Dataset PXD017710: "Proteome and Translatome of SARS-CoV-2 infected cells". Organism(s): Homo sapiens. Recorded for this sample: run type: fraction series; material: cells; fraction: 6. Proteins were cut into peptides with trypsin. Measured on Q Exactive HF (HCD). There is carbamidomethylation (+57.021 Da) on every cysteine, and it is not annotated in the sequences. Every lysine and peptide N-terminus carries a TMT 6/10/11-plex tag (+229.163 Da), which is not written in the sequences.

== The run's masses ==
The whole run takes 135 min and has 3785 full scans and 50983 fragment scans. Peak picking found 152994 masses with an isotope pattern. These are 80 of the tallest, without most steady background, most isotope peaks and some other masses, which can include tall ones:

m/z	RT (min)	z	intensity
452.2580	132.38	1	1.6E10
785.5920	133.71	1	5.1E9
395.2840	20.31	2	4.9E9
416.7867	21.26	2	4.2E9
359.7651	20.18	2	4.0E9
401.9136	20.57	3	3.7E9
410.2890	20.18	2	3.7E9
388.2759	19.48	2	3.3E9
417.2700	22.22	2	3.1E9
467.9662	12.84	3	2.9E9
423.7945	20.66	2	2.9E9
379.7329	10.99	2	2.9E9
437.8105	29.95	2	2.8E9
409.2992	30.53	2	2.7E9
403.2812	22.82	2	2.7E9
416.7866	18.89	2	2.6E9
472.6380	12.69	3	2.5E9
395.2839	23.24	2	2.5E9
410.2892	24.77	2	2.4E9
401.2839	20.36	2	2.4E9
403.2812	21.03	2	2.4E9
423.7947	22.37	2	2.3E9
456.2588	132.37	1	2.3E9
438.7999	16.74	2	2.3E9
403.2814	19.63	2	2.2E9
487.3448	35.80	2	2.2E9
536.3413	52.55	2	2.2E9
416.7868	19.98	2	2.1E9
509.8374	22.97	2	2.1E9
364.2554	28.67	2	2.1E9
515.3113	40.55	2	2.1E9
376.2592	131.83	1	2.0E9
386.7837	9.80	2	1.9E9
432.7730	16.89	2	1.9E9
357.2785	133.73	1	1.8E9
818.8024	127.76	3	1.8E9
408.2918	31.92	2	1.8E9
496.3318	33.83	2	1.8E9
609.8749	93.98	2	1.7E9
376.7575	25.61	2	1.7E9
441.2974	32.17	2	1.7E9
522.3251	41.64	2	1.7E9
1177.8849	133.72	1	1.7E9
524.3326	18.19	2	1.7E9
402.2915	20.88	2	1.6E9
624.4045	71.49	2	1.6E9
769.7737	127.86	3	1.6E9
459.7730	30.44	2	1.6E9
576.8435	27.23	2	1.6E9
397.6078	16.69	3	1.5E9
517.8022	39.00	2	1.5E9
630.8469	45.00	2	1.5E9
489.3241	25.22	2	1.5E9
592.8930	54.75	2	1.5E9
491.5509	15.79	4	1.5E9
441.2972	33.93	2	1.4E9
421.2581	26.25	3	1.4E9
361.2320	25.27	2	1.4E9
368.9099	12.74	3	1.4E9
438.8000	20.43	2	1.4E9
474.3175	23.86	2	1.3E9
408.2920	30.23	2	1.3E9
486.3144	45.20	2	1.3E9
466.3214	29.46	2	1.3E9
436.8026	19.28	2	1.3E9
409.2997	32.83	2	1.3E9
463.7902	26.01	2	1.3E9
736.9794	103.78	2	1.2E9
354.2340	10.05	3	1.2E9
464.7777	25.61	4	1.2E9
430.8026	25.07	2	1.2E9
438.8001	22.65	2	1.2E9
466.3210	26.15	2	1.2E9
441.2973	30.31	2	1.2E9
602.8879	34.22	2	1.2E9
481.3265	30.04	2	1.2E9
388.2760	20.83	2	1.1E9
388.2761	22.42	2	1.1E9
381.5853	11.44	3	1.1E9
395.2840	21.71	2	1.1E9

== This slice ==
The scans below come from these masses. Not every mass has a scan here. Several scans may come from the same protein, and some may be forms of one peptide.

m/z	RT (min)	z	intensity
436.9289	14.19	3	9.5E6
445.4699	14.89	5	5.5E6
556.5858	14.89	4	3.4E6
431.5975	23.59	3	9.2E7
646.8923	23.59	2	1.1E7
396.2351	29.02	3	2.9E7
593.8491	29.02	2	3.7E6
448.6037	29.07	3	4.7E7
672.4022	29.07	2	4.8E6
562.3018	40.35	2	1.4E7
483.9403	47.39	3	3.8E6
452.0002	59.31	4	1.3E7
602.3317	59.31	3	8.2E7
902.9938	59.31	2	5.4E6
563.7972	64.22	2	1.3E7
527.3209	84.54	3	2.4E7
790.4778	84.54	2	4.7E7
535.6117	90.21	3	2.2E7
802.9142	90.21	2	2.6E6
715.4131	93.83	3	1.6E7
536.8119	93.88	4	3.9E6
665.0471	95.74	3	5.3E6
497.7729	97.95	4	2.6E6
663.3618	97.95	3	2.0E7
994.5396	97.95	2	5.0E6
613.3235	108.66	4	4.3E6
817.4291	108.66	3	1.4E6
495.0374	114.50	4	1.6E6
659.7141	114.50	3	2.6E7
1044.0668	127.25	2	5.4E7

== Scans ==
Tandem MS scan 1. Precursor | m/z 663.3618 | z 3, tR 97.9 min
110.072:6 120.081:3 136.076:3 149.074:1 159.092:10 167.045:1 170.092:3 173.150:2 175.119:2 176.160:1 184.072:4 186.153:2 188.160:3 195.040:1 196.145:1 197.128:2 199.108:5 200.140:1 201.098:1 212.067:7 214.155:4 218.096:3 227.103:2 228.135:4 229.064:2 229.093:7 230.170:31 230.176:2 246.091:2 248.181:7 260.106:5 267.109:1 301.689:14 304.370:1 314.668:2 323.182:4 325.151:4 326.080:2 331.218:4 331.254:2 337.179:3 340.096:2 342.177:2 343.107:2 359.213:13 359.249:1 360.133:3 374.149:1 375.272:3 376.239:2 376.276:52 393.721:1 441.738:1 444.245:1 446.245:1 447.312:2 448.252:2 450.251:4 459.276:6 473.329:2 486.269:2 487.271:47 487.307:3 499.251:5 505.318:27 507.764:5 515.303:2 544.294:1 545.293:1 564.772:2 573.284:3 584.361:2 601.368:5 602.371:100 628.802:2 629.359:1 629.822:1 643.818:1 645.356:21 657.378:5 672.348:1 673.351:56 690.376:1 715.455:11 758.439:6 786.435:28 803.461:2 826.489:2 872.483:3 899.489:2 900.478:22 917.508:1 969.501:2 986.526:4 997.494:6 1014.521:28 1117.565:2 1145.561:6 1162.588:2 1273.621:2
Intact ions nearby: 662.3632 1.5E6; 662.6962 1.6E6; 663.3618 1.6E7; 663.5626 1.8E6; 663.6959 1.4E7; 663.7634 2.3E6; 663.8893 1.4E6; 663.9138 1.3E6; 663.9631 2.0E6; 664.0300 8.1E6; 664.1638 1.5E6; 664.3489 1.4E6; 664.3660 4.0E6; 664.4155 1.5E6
Peptide: EQWLNNMQIPEK
Estimated confidence: 0.99
Labelled peaks:
602.37	y(3)
673.35	b(3)
376.28	y(1)
487.27	b(2)
230.17	whole tag
786.44	b(4)
1014.52	b(6)
505.32	y(2)
900.48	b(5)
645.36	a(3)
301.69	y(3) 2+
359.21	b(1)
715.46	y(4)
159.09	imm(W)
229.09	int NN
459.28	a(2)
758.44	a(4)
1145.56	b(7)
997.49	b(6)-NH3
260.11	int MQ
199.11	int PE-CO
228.14	int LN
331.22	a(1)
986.53	a(6)
218.10	int NM-CO
872.48	a(5)
487.31	y(2)-H2O
360.13	int NNM
584.36	y(3)-H2O
1273.62	b(8)
227.10	int PE
246.09	int NM
1117.57	a(7)
826.49	y(5)-NH3
342.18	int LNN
374.15	int NMQ
201.10	int NN-CO
200.14	int LN-CO
359.25	y(1)-NH3

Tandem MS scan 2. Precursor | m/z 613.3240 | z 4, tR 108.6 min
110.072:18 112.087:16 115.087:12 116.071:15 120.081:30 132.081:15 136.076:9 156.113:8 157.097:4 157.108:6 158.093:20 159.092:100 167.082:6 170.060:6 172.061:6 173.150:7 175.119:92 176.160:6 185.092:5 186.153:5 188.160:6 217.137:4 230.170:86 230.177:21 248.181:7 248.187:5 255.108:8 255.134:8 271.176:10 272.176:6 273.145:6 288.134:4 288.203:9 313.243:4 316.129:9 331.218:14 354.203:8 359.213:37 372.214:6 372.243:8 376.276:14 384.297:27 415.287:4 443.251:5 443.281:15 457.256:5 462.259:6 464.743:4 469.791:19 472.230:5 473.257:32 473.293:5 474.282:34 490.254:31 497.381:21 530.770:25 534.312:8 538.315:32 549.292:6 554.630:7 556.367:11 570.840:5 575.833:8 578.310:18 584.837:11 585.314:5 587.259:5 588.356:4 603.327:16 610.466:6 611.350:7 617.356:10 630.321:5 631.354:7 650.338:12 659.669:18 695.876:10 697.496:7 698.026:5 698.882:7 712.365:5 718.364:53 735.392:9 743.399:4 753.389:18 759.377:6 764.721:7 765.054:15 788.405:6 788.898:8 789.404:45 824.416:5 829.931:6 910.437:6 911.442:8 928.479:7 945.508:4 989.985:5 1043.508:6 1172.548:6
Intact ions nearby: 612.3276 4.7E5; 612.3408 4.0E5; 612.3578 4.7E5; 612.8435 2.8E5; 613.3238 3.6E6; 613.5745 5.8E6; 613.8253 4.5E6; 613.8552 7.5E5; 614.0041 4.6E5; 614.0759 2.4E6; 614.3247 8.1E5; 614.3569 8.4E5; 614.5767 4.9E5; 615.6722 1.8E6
Peptide: EMIDKWEDRWEWLR
Estimated confidence: 0.99
Labelled peaks:
159.09	imm(W)
175.12	y(1)
230.17	whole tag
718.36	b(4)
789.40	y(5)
359.21	b(1)
474.28	y(3)
473.26	y(6) 2+
538.32	b(5) 2+
490.25	b(2)
530.77	y(7) 2+
158.09	y(1)-NH3
578.31	y(10) 3+
753.39	b(8) 2+
659.67	b(11) 3+
112.09	imm(R-NH3)
331.22	a(1)
695.88	b(7) 2+
271.18	y(2)-NH3
288.20	y(2)
316.13	int WE
631.35	b(6) 2+
554.63	b(9) 3+
928.48	y(6)-NH3
462.26	a(2)
157.11	y(1)-H2O
1043.51	y(7)-NH3
1172.55	y(8)-NH3
457.26	y(3)-NH3
472.23	int RWE
698.03	y(13) 3+
585.31	y(4)-H2O
473.29	int DK
587.26	int WEDR
945.51	y(6)
288.13	int WE-CO
464.74	y(6)-NH3 2+

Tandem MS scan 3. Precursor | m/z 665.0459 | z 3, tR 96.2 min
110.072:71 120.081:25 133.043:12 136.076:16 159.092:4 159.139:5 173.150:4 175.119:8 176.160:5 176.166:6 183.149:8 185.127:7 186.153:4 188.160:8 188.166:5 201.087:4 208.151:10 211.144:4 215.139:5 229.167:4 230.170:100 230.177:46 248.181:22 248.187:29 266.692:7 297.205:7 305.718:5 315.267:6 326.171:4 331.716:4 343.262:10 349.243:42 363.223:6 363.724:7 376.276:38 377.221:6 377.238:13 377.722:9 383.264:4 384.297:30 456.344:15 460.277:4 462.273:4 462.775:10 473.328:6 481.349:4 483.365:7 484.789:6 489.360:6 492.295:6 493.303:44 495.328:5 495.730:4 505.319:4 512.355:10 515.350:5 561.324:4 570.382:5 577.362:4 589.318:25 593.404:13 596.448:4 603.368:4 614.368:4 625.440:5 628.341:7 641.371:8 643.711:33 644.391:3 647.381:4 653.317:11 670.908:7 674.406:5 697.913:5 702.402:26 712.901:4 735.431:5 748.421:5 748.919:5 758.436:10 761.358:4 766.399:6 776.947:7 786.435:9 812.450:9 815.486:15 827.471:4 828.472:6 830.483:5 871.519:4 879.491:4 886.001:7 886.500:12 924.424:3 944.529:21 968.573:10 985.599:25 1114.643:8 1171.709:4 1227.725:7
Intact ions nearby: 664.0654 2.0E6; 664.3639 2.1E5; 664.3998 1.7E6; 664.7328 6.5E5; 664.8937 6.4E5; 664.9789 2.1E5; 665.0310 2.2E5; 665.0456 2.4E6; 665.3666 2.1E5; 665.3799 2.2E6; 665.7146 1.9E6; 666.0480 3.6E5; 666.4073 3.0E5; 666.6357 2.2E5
Peptide: FM[+15.9949]ELLEPLNERK
Estimated confidence: 0.99
Labelled peaks:
230.17	whole tag
493.30	y(6) 2+
349.24	a(1)
376.28	y(1)
643.71	precursor-CH4SO 3+
702.40	b(4)-CH4SO
985.60	y(6)
120.08	imm(F)
589.32	b(3)-CH4SO
944.53	b(6)-CH4SO
815.49	b(5)-CH4SO
377.24	b(1)
653.32	b(3)
968.57	y(6)-NH3
758.44	y(4)-NH3
1114.64	y(7)
1227.73	y(8)
266.69	y(2) 2+
670.91	y(9) 2+
484.79	y(6)-NH3 2+
766.40	b(4)
735.43	y(10) 2+
515.35	y(2)-NH3
871.52	y(5)-NH3
460.28	b(2)-CH4SO
614.37	y(8) 2+
879.49	b(5)
644.39	y(3)-NH3

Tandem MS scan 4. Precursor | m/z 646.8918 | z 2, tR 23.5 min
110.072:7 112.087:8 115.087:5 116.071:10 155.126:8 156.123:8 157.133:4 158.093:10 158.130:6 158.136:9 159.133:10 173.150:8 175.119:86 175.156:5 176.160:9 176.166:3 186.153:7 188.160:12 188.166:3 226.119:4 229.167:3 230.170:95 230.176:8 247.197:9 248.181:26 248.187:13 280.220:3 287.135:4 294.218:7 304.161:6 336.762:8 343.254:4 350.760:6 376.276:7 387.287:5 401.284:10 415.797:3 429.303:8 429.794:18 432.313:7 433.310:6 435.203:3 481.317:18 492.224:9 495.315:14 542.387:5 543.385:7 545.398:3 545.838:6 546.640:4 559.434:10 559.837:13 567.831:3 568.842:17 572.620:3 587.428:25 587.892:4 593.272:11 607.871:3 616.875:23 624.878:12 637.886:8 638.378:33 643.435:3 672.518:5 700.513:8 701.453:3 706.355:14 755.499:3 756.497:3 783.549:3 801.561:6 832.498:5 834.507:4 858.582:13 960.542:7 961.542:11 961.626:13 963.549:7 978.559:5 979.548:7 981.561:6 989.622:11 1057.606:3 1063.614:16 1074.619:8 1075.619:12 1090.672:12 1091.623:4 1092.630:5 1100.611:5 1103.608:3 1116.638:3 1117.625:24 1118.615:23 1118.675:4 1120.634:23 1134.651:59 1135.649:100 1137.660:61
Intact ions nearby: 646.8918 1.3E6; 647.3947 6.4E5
Peptide: KLTGMER
Estimated confidence: 0.99
Labelled peaks:
230.17	whole tag
175.12	y(1)
638.38	precursor-NH3 2+
587.43	b(1)
429.79	b(4) 2+
495.32	b(5) 2+
706.36	y(6)
858.58	b(4)
961.63	a(5)
559.84	b(6) 2+
1090.67	a(6)
593.27	y(5)
989.62	b(5)
158.09	y(1)-NH3
559.43	a(1)
492.22	y(4)
112.09	imm(R-NH3)
700.51	b(2)
637.89	precursor-H2O 2+
801.56	b(3)
304.16	y(2)
672.52	a(2)
1118.68	b(6)
287.14	y(2)-NH3
435.20	y(3)
783.55	b(3)-H2O

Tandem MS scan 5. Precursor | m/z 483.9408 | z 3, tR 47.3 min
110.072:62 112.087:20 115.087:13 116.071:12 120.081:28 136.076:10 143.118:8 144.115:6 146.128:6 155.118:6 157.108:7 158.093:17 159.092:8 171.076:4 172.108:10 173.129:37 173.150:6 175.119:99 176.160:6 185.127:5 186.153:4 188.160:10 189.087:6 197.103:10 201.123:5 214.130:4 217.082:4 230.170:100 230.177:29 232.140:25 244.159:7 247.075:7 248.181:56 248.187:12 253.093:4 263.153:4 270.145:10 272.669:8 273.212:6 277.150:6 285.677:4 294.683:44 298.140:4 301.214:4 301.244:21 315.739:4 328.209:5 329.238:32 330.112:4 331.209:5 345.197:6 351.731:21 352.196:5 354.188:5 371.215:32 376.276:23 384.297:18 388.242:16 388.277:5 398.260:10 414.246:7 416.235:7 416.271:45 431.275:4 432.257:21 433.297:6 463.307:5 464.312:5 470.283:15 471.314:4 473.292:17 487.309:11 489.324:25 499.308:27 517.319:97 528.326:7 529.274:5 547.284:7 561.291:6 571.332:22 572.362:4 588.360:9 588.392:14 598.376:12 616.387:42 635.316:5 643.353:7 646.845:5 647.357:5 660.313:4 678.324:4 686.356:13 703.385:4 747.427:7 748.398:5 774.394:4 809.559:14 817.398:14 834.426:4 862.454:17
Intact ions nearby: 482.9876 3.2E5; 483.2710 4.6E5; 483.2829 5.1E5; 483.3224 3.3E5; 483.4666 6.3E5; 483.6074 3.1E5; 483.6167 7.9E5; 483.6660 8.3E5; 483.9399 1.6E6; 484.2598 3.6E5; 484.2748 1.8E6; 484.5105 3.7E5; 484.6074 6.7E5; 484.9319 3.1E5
Peptide: VSTVMDTVGRR
Estimated confidence: 0.99
Labelled peaks:
230.17	whole tag
175.12	y(1)
517.32	b(3)
416.27	b(2)
294.68	y(5) 2+
616.39	b(4)
173.13	int TV-CO
329.24	b(1)
371.22	y(3)-NH3
499.31	b(3)-H2O
489.32	a(3)
571.33	y(5)-NH3
301.24	a(1)
112.09	imm(R-NH3)
158.09	y(1)-NH3
862.45	b(6)
388.24	y(3)
470.28	y(4)-NH3
588.39	a(4)
817.40	y(7)-NH3
686.36	y(6)-NH3
598.38	b(4)-H2O
487.31	y(4)
398.26	b(2)-H2O
588.36	y(5)
157.11	y(1)-H2O
244.16	y(4) 2+
414.25	int TVGR
747.43	b(5)
247.08	int MD
561.29	y(10) 2+
189.09	int ST
201.12	int TV
352.20	y(6) 2+
388.28	a(2)
214.13	int GR
703.39	y(6)
217.08	int DT
285.68	y(5)-H2O 2+
834.43	y(7)
171.08	int ST-H2O

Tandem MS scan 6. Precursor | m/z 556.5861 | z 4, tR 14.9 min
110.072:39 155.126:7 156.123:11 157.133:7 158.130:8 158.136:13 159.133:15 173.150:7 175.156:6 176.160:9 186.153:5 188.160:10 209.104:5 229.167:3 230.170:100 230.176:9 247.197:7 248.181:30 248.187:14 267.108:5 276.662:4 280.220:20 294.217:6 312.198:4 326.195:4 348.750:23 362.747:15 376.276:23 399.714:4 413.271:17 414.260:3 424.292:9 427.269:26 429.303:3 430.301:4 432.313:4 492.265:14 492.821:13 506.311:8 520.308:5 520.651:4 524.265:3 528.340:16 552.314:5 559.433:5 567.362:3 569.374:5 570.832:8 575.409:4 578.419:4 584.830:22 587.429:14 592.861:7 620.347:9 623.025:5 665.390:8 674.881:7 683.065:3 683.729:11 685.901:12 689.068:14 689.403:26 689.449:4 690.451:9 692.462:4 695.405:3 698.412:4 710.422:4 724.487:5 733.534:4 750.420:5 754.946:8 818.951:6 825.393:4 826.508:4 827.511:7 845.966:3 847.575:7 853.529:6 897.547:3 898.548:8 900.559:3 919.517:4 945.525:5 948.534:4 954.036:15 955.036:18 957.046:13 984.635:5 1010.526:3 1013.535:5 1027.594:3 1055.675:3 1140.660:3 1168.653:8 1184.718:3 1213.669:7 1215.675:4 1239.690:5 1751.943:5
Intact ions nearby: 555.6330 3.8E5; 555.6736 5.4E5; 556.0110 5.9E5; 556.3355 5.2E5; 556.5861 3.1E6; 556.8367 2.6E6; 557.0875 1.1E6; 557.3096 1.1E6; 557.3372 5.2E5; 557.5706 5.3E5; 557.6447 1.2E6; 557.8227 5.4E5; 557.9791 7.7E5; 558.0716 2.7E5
Peptide: KHEWEAHNKK
Estimated confidence: 0.99
Labelled peaks:
230.17	whole tag
110.07	imm(H)
427.27	b(3) 2+
376.28	y(1)
584.83	b(5) 2+
528.34	y(5) 2+
362.75	b(2) 2+
587.43	b(1)
492.82	y(4) 2+
685.90	y(7) 2+
620.35	b(6) 2+
424.29	y(3) 2+
1168.65	b(5)
847.58	y(3)
592.86	y(6) 2+
853.53	b(3)
818.95	y(9) 2+
294.22	b(1) 2+
520.31	b(4) 2+
984.64	y(4)
724.49	b(2)
559.43	a(1)
1239.69	b(6)
750.42	y(8) 2+
733.53	y(2)
1055.68	y(5)
1140.66	a(5)
1184.72	y(6)

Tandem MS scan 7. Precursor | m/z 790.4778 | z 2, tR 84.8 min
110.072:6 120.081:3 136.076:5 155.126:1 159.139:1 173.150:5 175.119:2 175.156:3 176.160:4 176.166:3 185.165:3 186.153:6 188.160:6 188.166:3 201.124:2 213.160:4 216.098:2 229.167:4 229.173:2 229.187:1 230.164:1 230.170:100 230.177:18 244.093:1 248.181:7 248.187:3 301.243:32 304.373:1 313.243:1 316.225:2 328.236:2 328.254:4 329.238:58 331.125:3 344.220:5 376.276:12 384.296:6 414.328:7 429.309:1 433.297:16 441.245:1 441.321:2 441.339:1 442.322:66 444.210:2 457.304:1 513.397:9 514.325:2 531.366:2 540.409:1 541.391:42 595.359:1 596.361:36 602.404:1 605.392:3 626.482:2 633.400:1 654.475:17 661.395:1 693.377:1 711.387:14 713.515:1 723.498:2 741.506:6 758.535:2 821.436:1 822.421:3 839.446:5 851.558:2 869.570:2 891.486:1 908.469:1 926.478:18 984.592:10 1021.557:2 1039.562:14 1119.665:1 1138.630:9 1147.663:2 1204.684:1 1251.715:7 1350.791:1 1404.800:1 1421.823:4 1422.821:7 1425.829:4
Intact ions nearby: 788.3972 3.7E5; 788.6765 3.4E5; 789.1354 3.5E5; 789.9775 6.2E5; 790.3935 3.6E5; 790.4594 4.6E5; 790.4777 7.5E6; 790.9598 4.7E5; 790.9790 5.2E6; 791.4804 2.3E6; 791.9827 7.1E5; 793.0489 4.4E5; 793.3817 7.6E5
Peptide: VLVLSQDYGK
Estimated confidence: 0.99
Labelled peaks:
230.17	whole tag
442.32	b(2)
329.24	b(1)
541.39	b(3)
596.36	y(3)
301.24	a(1)
926.48	y(6)
654.48	b(4)
433.30	y(2)
711.39	y(4)
1039.56	y(7)
376.28	y(1)
984.59	b(7)
513.40	a(3)
1138.63	y(8)
414.33	a(2)
1251.72	y(9)
741.51	b(5)
839.45	y(5)
136.08	imm(Y)
213.16	int LV
185.17	int LV-CO
822.42	y(5)-NH3
331.13	int SQD
723.50	b(5)-H2O
1021.56	y(7)-H2O
626.48	a(4)
851.56	b(6)-H2O
1147.66	b(8)
869.57	b(6)
201.12	int LS
444.21	int LSQD
216.10	int SQ
908.47	y(6)-H2O
244.09	int QD
713.52	a(5)
1119.67	a(8)
693.38	y(4)-H2O
821.44	y(5)-H2O
1204.68	b(9)

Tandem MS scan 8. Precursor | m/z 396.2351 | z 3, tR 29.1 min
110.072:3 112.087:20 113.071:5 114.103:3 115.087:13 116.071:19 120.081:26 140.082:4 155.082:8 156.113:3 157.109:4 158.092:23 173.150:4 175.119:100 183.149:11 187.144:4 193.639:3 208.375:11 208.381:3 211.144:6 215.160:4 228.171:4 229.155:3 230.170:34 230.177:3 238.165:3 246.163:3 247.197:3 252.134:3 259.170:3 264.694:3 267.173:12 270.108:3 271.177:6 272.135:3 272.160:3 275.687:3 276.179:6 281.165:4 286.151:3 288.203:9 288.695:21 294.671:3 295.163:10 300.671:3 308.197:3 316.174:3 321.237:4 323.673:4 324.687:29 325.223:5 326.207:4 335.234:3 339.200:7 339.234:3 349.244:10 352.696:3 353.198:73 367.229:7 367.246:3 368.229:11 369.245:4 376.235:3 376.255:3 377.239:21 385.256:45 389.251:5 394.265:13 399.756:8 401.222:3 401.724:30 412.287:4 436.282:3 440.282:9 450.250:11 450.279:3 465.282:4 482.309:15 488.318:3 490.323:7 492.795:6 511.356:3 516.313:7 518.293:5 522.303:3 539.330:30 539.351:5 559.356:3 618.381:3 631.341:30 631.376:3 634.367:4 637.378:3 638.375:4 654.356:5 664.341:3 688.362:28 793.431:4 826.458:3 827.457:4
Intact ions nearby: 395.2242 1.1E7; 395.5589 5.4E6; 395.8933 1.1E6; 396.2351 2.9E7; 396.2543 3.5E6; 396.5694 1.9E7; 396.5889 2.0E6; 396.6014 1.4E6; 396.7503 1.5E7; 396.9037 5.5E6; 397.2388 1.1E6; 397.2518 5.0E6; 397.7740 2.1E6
Peptide: FRDGPPLR
Estimated confidence: 0.99
Labelled peaks:
175.12	y(1)
353.20	b(4) 2+
385.26	y(3)
230.17	whole tag
401.72	b(5) 2+
631.34	b(3)-NH3
539.33	y(5)
324.69	b(3) 2+
688.36	b(4)-NH3
120.08	imm(F)
158.09	y(1)-NH3
377.24	b(1)
112.09	imm(R-NH3)
482.31	y(4)
267.17	b(2) 2+
183.15	int PL-CO
368.23	y(3)-NH3
450.25	b(6) 2+
349.24	a(1)
288.20	y(2)
155.08	int GP
516.31	b(2)-NH3
271.18	y(2)-NH3
211.14	int PL
654.36	y(6)
465.28	y(4)-NH3
157.11	y(1)-H2O
793.43	y(7)-NH3
367.25	y(3)-H2O
272.14	int RD
316.17	b(3)-NH3 2+
252.13	int GPP
522.30	y(5)-NH3
308.20	int PPL
270.11	int DGP

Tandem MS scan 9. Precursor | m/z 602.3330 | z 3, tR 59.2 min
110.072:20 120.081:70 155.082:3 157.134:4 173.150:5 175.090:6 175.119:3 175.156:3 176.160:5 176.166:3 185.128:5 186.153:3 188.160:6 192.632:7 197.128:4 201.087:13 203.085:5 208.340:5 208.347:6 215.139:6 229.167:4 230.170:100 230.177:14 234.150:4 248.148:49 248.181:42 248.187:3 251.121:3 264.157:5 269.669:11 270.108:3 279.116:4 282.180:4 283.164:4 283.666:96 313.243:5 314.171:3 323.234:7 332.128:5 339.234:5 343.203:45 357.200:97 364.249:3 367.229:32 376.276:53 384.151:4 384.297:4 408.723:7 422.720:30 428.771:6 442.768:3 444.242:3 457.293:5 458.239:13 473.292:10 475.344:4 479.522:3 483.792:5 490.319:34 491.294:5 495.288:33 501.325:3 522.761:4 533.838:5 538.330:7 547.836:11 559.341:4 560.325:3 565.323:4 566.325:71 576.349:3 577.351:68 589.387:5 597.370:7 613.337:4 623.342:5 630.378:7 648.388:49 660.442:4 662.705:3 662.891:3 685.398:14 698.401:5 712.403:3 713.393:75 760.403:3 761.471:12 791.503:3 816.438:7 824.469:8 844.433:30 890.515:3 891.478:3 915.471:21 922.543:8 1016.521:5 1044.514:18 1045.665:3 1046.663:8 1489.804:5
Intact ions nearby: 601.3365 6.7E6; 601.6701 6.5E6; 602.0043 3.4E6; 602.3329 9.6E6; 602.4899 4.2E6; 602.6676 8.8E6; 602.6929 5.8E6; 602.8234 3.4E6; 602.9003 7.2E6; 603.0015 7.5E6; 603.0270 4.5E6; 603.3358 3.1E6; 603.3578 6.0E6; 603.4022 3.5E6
Peptide: HQAFMAELASNK
Estimated confidence: 0.99
Labelled peaks:
230.17	whole tag
357.20	b(4) 2+
283.67	b(3) 2+
713.39	b(4)
566.33	b(3)
120.08	imm(F)
577.35	y(3)
376.28	y(1)
648.39	y(4)
248.15	b(2) 2+
490.32	y(2)
495.29	b(2)
367.23	b(1)
422.72	b(5) 2+
844.43	b(5)
915.47	b(6)
110.07	imm(H)
1044.51	b(7)
685.40	a(4)
201.09	int AE
458.24	b(6) 2+
761.47	y(5)
473.29	y(2)-NH3
538.33	a(3)
630.38	y(4)-H2O
816.44	a(5)
175.09	int MA-CO
203.09	int MA
185.13	int LA
339.23	a(1)
1016.52	a(7)
332.13	int MAE
157.13	int LA-CO
279.12	int FM
559.34	y(3)-H2O
522.76	b(7) 2+
560.33	y(3)-NH3
251.12	int FM-CO
314.17	int AEL
890.52	y(6)

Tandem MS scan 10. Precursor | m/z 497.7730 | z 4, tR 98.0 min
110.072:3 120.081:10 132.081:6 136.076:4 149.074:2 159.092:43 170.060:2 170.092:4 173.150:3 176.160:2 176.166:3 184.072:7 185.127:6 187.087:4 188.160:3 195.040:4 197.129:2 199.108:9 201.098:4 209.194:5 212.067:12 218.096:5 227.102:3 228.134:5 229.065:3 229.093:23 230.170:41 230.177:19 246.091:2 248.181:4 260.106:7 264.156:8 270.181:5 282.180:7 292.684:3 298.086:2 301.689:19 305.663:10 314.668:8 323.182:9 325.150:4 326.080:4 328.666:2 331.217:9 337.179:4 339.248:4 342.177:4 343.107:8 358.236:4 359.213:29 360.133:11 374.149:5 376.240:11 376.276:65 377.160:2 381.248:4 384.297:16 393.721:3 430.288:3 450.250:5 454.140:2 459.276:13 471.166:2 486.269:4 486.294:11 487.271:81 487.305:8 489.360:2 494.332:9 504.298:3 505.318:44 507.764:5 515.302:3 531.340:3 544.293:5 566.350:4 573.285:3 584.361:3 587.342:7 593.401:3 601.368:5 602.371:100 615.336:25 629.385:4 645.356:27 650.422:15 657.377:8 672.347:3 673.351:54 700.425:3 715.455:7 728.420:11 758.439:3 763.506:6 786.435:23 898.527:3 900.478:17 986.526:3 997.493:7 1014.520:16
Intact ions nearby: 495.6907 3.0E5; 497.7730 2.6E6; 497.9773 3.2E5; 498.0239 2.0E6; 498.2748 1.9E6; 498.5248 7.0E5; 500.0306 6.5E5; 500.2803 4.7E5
The same neutral mass as scan 1, at another charge and at about the same time. The peaks in common include that scan's b(4), b(5), b(6), y(1), y(2), y(3), y(3) 2+ and y(4).
Peptide: EQWLNNMQIPEK
Estimated confidence: 0.99
Labelled peaks:
602.37	y(3)
487.27	b(2)
376.28	y(1)
673.35	b(3)
505.32	y(2)
159.09	imm(W)
230.17	whole tag
359.21	b(1)
645.36	a(3)
229.09	int NN
786.44	b(4)
301.69	y(3) 2+
900.48	b(5)
1014.52	b(6)
459.28	a(2)
360.13	int NNM
199.11	int PE-CO
331.22	a(1)
487.31	y(2)-H2O
260.11	int MQ
715.46	y(4)
997.49	b(6)-NH3
228.13	int LN
374.15	int NMQ
218.10	int NM-CO
201.10	int NN-CO
342.18	int LNN
758.44	a(4)
227.10	int PE
986.53	a(6)
584.36	y(3)-H2O
292.68	y(3)-H2O 2+
246.09	int NM

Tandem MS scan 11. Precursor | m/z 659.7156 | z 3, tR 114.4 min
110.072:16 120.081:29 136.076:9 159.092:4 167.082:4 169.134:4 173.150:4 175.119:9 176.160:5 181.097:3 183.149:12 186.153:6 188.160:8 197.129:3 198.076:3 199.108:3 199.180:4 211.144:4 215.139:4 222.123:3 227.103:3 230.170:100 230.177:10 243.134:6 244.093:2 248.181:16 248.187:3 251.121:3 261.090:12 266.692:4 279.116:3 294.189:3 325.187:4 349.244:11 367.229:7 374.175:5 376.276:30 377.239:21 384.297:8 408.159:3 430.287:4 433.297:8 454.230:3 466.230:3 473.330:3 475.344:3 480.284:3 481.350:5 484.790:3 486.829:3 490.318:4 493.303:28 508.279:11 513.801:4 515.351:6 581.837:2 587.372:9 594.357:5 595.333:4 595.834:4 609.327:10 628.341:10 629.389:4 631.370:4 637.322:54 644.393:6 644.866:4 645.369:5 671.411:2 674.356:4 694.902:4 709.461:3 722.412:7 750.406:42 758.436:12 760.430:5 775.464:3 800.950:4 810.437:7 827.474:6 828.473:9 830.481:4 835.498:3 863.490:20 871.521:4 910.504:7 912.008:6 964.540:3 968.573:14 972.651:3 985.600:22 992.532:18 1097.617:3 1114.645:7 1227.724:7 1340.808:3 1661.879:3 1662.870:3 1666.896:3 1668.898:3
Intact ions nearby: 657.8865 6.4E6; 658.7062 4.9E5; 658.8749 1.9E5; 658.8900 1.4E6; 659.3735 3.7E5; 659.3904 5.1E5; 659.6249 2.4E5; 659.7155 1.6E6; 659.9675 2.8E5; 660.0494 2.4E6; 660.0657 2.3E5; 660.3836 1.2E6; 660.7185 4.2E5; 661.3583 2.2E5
Relative to scan 3, this peptide measures about 15.99 Da lighter. Recurring here: scan 3's b(1), y(1), y(2) 2+, y(6), y(6) 2+, y(7) and y(8). Moved by the same mass: that scan's b(3) to 637.32, b(4) to 750.41, b(5) to 863.49.
Peptide: FMELLEPLNERK
Estimated confidence: 0.99
Labelled peaks:
230.17	whole tag
637.32	b(3)
750.41	b(4)
376.28	y(1)
120.08	imm(F)
493.30	y(6) 2+
985.60	y(6)
377.24	b(1)
863.49	b(5)
992.53	b(6)
968.57	y(6)-NH3
183.15	int PL-CO
758.44	y(4)-NH3
261.09	int ME
508.28	b(2)
349.24	a(1)
609.33	a(3)
1114.65	y(7)
1227.72	y(8)
722.41	a(4)
243.13	int EL
515.35	y(2)-NH3
644.39	y(3)-NH3
374.18	int MEL
211.14	int PL
325.19	int PLN
266.69	y(2) 2+
800.95	y(11) 2+
215.14	int EL-CO
871.52	y(5)-NH3
1097.62	y(7)-NH3
835.50	a(5)
484.79	y(6)-NH3 2+
480.28	a(2)
775.46	y(4)
1340.81	y(9)
199.11	int EP-CO
227.10	int EP
454.23	int EPLN
964.54	a(6)
244.09	int NE

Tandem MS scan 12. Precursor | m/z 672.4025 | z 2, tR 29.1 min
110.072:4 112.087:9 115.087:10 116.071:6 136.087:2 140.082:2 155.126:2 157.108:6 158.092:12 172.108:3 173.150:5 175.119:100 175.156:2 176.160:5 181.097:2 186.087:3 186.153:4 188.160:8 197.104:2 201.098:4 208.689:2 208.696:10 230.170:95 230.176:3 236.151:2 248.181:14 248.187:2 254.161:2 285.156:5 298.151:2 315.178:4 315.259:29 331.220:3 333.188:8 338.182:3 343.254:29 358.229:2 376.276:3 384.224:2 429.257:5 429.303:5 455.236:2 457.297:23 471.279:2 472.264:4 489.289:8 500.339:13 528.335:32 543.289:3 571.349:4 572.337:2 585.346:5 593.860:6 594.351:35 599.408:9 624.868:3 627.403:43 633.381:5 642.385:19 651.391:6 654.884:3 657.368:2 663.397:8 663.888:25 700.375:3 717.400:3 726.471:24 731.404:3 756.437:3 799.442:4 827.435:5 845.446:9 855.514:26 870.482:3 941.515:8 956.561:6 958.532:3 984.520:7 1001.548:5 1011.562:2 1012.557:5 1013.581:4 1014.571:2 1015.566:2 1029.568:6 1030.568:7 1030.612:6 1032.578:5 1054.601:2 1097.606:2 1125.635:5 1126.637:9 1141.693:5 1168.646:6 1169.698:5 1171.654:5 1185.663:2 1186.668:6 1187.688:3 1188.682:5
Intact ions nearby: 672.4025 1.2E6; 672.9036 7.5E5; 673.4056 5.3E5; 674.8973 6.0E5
Peptide: INAVVETGRR
Estimated confidence: 0.99
Labelled peaks:
175.12	y(1)
230.17	whole tag
627.40	b(4)
528.34	b(3)
343.25	b(1)
315.26	a(1)
855.51	b(6)
663.89	precursor-NH3 2+
726.47	b(5)
457.30	b(2)
500.34	a(3)
158.09	y(1)-NH3
112.09	imm(R-NH3)
599.41	a(4)
489.29	y(4)
663.40	precursor-H2O 2+
984.52	y(9)-NH3
157.11	y(1)-H2O
956.56	b(7)
285.16	int NAV
1001.55	y(9)
585.35	b(9) 2+
429.30	a(2)
799.44	y(7)-NH3
472.26	y(4)-NH3
315.18	int TGR
1013.58	b(8)
331.22	y(2)
717.40	y(6)
700.38	y(6)-NH3
186.09	int NA
870.48	y(8)-NH3
471.28	y(4)-H2O
384.22	int NAVV

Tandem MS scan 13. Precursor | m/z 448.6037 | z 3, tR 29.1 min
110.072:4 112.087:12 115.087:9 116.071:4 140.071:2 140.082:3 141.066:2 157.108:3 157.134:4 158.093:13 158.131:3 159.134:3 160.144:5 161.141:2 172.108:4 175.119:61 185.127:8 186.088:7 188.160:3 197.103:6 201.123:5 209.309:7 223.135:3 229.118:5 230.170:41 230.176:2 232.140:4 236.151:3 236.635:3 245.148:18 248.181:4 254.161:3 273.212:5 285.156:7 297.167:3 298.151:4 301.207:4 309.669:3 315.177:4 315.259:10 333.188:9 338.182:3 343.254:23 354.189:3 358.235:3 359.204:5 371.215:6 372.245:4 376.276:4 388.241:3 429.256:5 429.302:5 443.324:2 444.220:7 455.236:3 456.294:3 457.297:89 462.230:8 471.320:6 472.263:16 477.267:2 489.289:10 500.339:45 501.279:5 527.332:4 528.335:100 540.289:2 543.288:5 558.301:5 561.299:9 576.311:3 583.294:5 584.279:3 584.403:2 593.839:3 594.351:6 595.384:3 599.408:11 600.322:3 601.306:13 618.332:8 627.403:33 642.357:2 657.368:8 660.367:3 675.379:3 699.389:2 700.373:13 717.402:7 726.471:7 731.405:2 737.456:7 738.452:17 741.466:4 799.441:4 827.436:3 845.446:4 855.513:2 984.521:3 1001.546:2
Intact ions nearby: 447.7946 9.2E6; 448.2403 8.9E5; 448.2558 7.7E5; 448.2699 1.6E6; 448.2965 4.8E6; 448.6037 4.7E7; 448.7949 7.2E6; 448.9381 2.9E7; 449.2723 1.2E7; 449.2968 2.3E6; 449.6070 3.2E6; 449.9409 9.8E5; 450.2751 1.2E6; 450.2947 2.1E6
Same neutral mass as scan 12, in a different charge state and at about the same time. Shared peaks include scan 12's b(3), b(4), b(5), b(6), y(1), y(4), y(6) and y(9).
Peptide: INAVVETGRR
Estimated confidence: 0.99
Labelled peaks:
528.34	b(3)
457.30	b(2)
175.12	y(1)
500.34	a(3)
230.17	whole tag
627.40	b(4)
343.25	b(1)
245.15	y(4) 2+
472.26	y(4)-NH3
700.37	y(6)-NH3
158.09	y(1)-NH3
601.31	y(5)-NH3
112.09	imm(R-NH3)
599.41	a(4)
489.29	y(4)
315.26	a(1)
618.33	y(5)
186.09	int NA
444.22	int ETGR
726.47	b(5)
285.16	int NAV
717.40	y(6)
371.22	y(3)-NH3
501.28	y(9) 2+
429.30	a(2)
229.12	int VE
201.12	int VE-CO
359.20	y(6) 2+
799.44	y(7)-NH3
315.18	int TGR
984.52	y(9)-NH3
236.64	y(4)-NH3 2+
600.32	y(5)-H2O
388.24	y(3)
309.67	y(5) 2+
157.11	y(1)-H2O
297.17	int TGR-H2O
1001.55	y(9)
699.39	y(6)-H2O
855.51	b(6)

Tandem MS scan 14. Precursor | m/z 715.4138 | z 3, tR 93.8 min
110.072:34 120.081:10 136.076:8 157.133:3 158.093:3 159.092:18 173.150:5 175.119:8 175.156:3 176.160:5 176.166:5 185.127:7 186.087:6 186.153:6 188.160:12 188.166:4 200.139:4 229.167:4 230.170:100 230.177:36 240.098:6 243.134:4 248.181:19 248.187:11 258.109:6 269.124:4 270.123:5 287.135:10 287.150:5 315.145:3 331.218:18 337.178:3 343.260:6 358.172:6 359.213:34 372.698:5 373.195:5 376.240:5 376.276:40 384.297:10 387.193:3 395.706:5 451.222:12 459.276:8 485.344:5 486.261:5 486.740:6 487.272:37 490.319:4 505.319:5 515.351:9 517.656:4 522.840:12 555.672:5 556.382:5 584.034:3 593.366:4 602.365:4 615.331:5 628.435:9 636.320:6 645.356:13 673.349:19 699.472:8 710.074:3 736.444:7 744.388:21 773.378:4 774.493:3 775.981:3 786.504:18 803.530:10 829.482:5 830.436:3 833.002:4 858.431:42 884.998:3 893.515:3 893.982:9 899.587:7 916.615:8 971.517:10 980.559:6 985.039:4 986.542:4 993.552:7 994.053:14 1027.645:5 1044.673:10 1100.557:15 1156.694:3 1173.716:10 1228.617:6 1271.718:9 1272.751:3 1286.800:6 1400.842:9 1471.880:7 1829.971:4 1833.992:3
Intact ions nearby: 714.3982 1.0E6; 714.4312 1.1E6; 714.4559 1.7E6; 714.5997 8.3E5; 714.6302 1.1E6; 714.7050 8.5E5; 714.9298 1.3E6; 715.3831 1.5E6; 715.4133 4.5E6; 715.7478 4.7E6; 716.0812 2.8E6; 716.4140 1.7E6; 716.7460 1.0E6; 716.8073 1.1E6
Peptide: EQWANLEQLSAIRK
Estimated confidence: 0.99
Labelled peaks:
230.17	whole tag
858.43	b(5)
376.28	y(1)
487.27	b(2)
359.21	b(1)
744.39	b(4)
673.35	b(3)
786.50	y(5)-NH3
331.22	a(1)
159.09	imm(W)
1100.56	b(7)
645.36	a(3)
522.84	y(7) 2+
1044.67	y(7)
971.52	b(6)
1173.72	y(8)
803.53	y(5)
628.44	y(3)-NH3
1400.84	y(10)
515.35	y(2)-NH3
459.28	a(2)
699.47	y(4)-NH3
916.62	y(6)
185.13	int AI
1471.88	y(11)
899.59	y(6)-NH3
736.44	y(11) 2+
240.10	int EQ-H2O
186.09	int AN
258.11	int EQ
1228.62	b(8)
1286.80	y(9)
829.48	y(12) 2+
287.15	int QW-CO
1027.65	y(7)-NH3
243.13	int LE
893.52	y(13) 2+
158.09	int AN-CO
157.13	int AI-CO
315.15	int QW
1156.69	y(8)-NH3
830.44	a(5)

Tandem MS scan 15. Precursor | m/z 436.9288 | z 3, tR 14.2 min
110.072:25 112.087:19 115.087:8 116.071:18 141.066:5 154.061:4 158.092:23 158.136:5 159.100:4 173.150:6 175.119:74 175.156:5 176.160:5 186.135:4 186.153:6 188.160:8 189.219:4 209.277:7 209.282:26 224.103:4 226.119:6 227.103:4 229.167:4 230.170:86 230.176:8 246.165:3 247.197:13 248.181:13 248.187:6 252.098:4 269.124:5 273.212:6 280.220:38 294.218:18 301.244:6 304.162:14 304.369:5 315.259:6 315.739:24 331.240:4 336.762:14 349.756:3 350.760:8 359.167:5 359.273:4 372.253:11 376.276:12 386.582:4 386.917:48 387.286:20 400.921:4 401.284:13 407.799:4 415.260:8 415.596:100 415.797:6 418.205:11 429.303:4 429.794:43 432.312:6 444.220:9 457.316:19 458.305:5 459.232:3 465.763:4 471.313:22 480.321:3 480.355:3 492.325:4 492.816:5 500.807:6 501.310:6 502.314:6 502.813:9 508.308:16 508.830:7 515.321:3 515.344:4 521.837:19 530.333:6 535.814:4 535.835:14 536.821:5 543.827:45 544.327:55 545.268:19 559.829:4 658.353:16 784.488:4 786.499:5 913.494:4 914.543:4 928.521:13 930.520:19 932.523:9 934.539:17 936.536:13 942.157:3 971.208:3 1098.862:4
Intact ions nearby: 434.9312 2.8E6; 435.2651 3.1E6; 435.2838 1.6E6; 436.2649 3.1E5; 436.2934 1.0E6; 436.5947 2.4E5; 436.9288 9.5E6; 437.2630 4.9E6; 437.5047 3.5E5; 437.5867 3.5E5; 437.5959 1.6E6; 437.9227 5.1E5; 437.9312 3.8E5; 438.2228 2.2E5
Against scan 4, this peptide measures about 16.00 Da heavier. The peaks in common include that scan's b(4) 2+, y(1) and y(2).
Peptide: KLTGM[+15.9949]ER
Estimated confidence: 0.90
Labelled peaks:
415.60	precursor-CH4SO 3+
230.17	whole tag
175.12	y(1)
429.79	b(4) 2+
158.09	y(1)-NH3
112.09	imm(R-NH3)
545.27	y(5)-CH4SO
294.22	b(1) 2+
658.35	y(6)-CH4SO
304.16	y(2)
401.28	b(3) 2+
444.22	y(4)-CH4SO
350.76	b(2) 2+

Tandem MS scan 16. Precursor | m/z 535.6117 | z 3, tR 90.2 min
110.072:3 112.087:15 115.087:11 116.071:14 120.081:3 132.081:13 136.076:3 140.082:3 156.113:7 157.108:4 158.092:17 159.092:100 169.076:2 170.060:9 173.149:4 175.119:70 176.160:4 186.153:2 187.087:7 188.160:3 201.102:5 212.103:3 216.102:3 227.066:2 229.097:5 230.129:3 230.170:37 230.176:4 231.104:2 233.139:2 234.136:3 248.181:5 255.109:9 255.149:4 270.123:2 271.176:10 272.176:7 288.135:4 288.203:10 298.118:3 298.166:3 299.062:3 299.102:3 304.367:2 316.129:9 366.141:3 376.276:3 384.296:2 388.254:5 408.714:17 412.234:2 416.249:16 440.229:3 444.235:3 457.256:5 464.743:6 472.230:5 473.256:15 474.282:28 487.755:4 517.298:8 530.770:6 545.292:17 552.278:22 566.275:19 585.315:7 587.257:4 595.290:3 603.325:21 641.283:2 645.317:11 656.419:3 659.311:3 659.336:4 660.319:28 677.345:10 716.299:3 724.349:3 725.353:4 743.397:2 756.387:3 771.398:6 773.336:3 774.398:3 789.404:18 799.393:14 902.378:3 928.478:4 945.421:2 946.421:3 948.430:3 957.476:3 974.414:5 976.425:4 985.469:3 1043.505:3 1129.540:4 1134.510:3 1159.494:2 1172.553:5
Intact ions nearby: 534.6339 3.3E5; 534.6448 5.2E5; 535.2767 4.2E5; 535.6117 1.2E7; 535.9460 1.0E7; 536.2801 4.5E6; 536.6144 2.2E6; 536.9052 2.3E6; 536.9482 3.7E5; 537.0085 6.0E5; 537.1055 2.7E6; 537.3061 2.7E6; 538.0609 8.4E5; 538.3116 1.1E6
Compared with scan 2, this peptide measures about 845.45 Da lighter. The peaks in common include scan 2's y(1), y(2), y(3), y(5), y(6) 2+ and y(7) 2+.
Peptide: WEDRWEWLR
Estimated confidence: 0.99
Labelled peaks:
159.09	imm(W)
175.12	y(1)
230.17	whole tag
660.32	b(3)
474.28	y(3)
603.33	y(4)
566.28	b(6) 2+
789.40	y(5)
158.09	y(1)-NH3
545.29	b(2)
408.71	b(4) 2+
416.25	b(1)
112.09	imm(R-NH3)
473.26	y(6) 2+
799.39	b(4)-NH3
271.18	y(2)-NH3
288.20	y(2)
316.13	int WE
517.30	a(2)
585.32	y(4)-H2O
530.77	y(7) 2+
464.74	y(6)-NH3 2+
771.40	y(5)-H2O
388.25	a(1)
1172.55	y(8)-NH3
472.23	int RWE
457.26	y(3)-NH3
587.26	int EDRW
288.14	int WE-CO
928.48	y(6)-NH3
157.11	y(1)-H2O
985.47	b(5)-NH3
595.29	y(8) 2+
298.12	int WE-H2O
1043.51	y(7)-NH3
659.31	b(7) 2+

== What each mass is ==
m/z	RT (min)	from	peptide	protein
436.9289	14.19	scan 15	KLTGM[+15.9949]ER	SPTBN1
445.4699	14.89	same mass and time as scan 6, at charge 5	KHEWEAHNKK	SPTBN1
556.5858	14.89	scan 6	KHEWEAHNKK	SPTBN1
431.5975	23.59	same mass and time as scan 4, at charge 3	KLTGMER	SPTBN1
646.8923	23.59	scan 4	KLTGMER	SPTBN1
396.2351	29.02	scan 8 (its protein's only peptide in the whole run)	FRDGPPLR	EIF4H (rests on one peptide)
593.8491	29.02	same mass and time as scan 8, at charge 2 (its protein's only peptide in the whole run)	FRDGPPLR	EIF4H (rests on one peptide)
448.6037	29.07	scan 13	INAVVETGRR	SPTBN1
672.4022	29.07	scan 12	INAVVETGRR	SPTBN1
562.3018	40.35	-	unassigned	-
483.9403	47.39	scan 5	VSTVMDTVGRR	ACAD9
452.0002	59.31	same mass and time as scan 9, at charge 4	HQAFMAELASNK	SPTBN1
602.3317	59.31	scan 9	HQAFMAELASNK	SPTBN1
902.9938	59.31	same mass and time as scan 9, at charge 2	HQAFMAELASNK	SPTBN1
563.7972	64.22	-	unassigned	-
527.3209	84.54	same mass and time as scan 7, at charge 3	VLVLSQDYGK	SPTBN1
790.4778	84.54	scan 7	VLVLSQDYGK	SPTBN1
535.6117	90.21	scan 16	WEDRWEWLR	SPTBN1
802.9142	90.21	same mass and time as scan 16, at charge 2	WEDRWEWLR	SPTBN1
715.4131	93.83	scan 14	EQWANLEQLSAIRK	SPTBN1
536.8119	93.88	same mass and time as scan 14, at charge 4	EQWANLEQLSAIRK	SPTBN1
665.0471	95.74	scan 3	FM[+15.9949]ELLEPLNERK	SPTBN1
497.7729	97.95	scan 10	EQWLNNMQIPEK	SPTBN1
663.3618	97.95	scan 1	EQWLNNMQIPEK	SPTBN1
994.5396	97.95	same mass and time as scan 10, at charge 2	EQWLNNMQIPEK	SPTBN1
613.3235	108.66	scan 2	EMIDKWEDRWEWLR	SPTBN1
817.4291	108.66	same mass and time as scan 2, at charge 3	EMIDKWEDRWEWLR	SPTBN1
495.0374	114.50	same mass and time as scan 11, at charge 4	FMELLEPLNERK	SPTBN1
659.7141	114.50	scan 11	FMELLEPLNERK	SPTBN1
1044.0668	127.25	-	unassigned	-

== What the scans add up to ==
- Scans 1, 2, 3, 4, 6, 7, 9, 10, 11, 12, 13, 14, 15 and 16: 10 peptides of Spectrin beta chain, non-erythrocytic 1 (SPTBN1, Q01082). These scans cover residues 549-558, 724-737, 869-880, 997-1003, 1225-1234, 1316-1327, 1467-1478, 2001-2014 and 2207-2216 of its 2364 residues.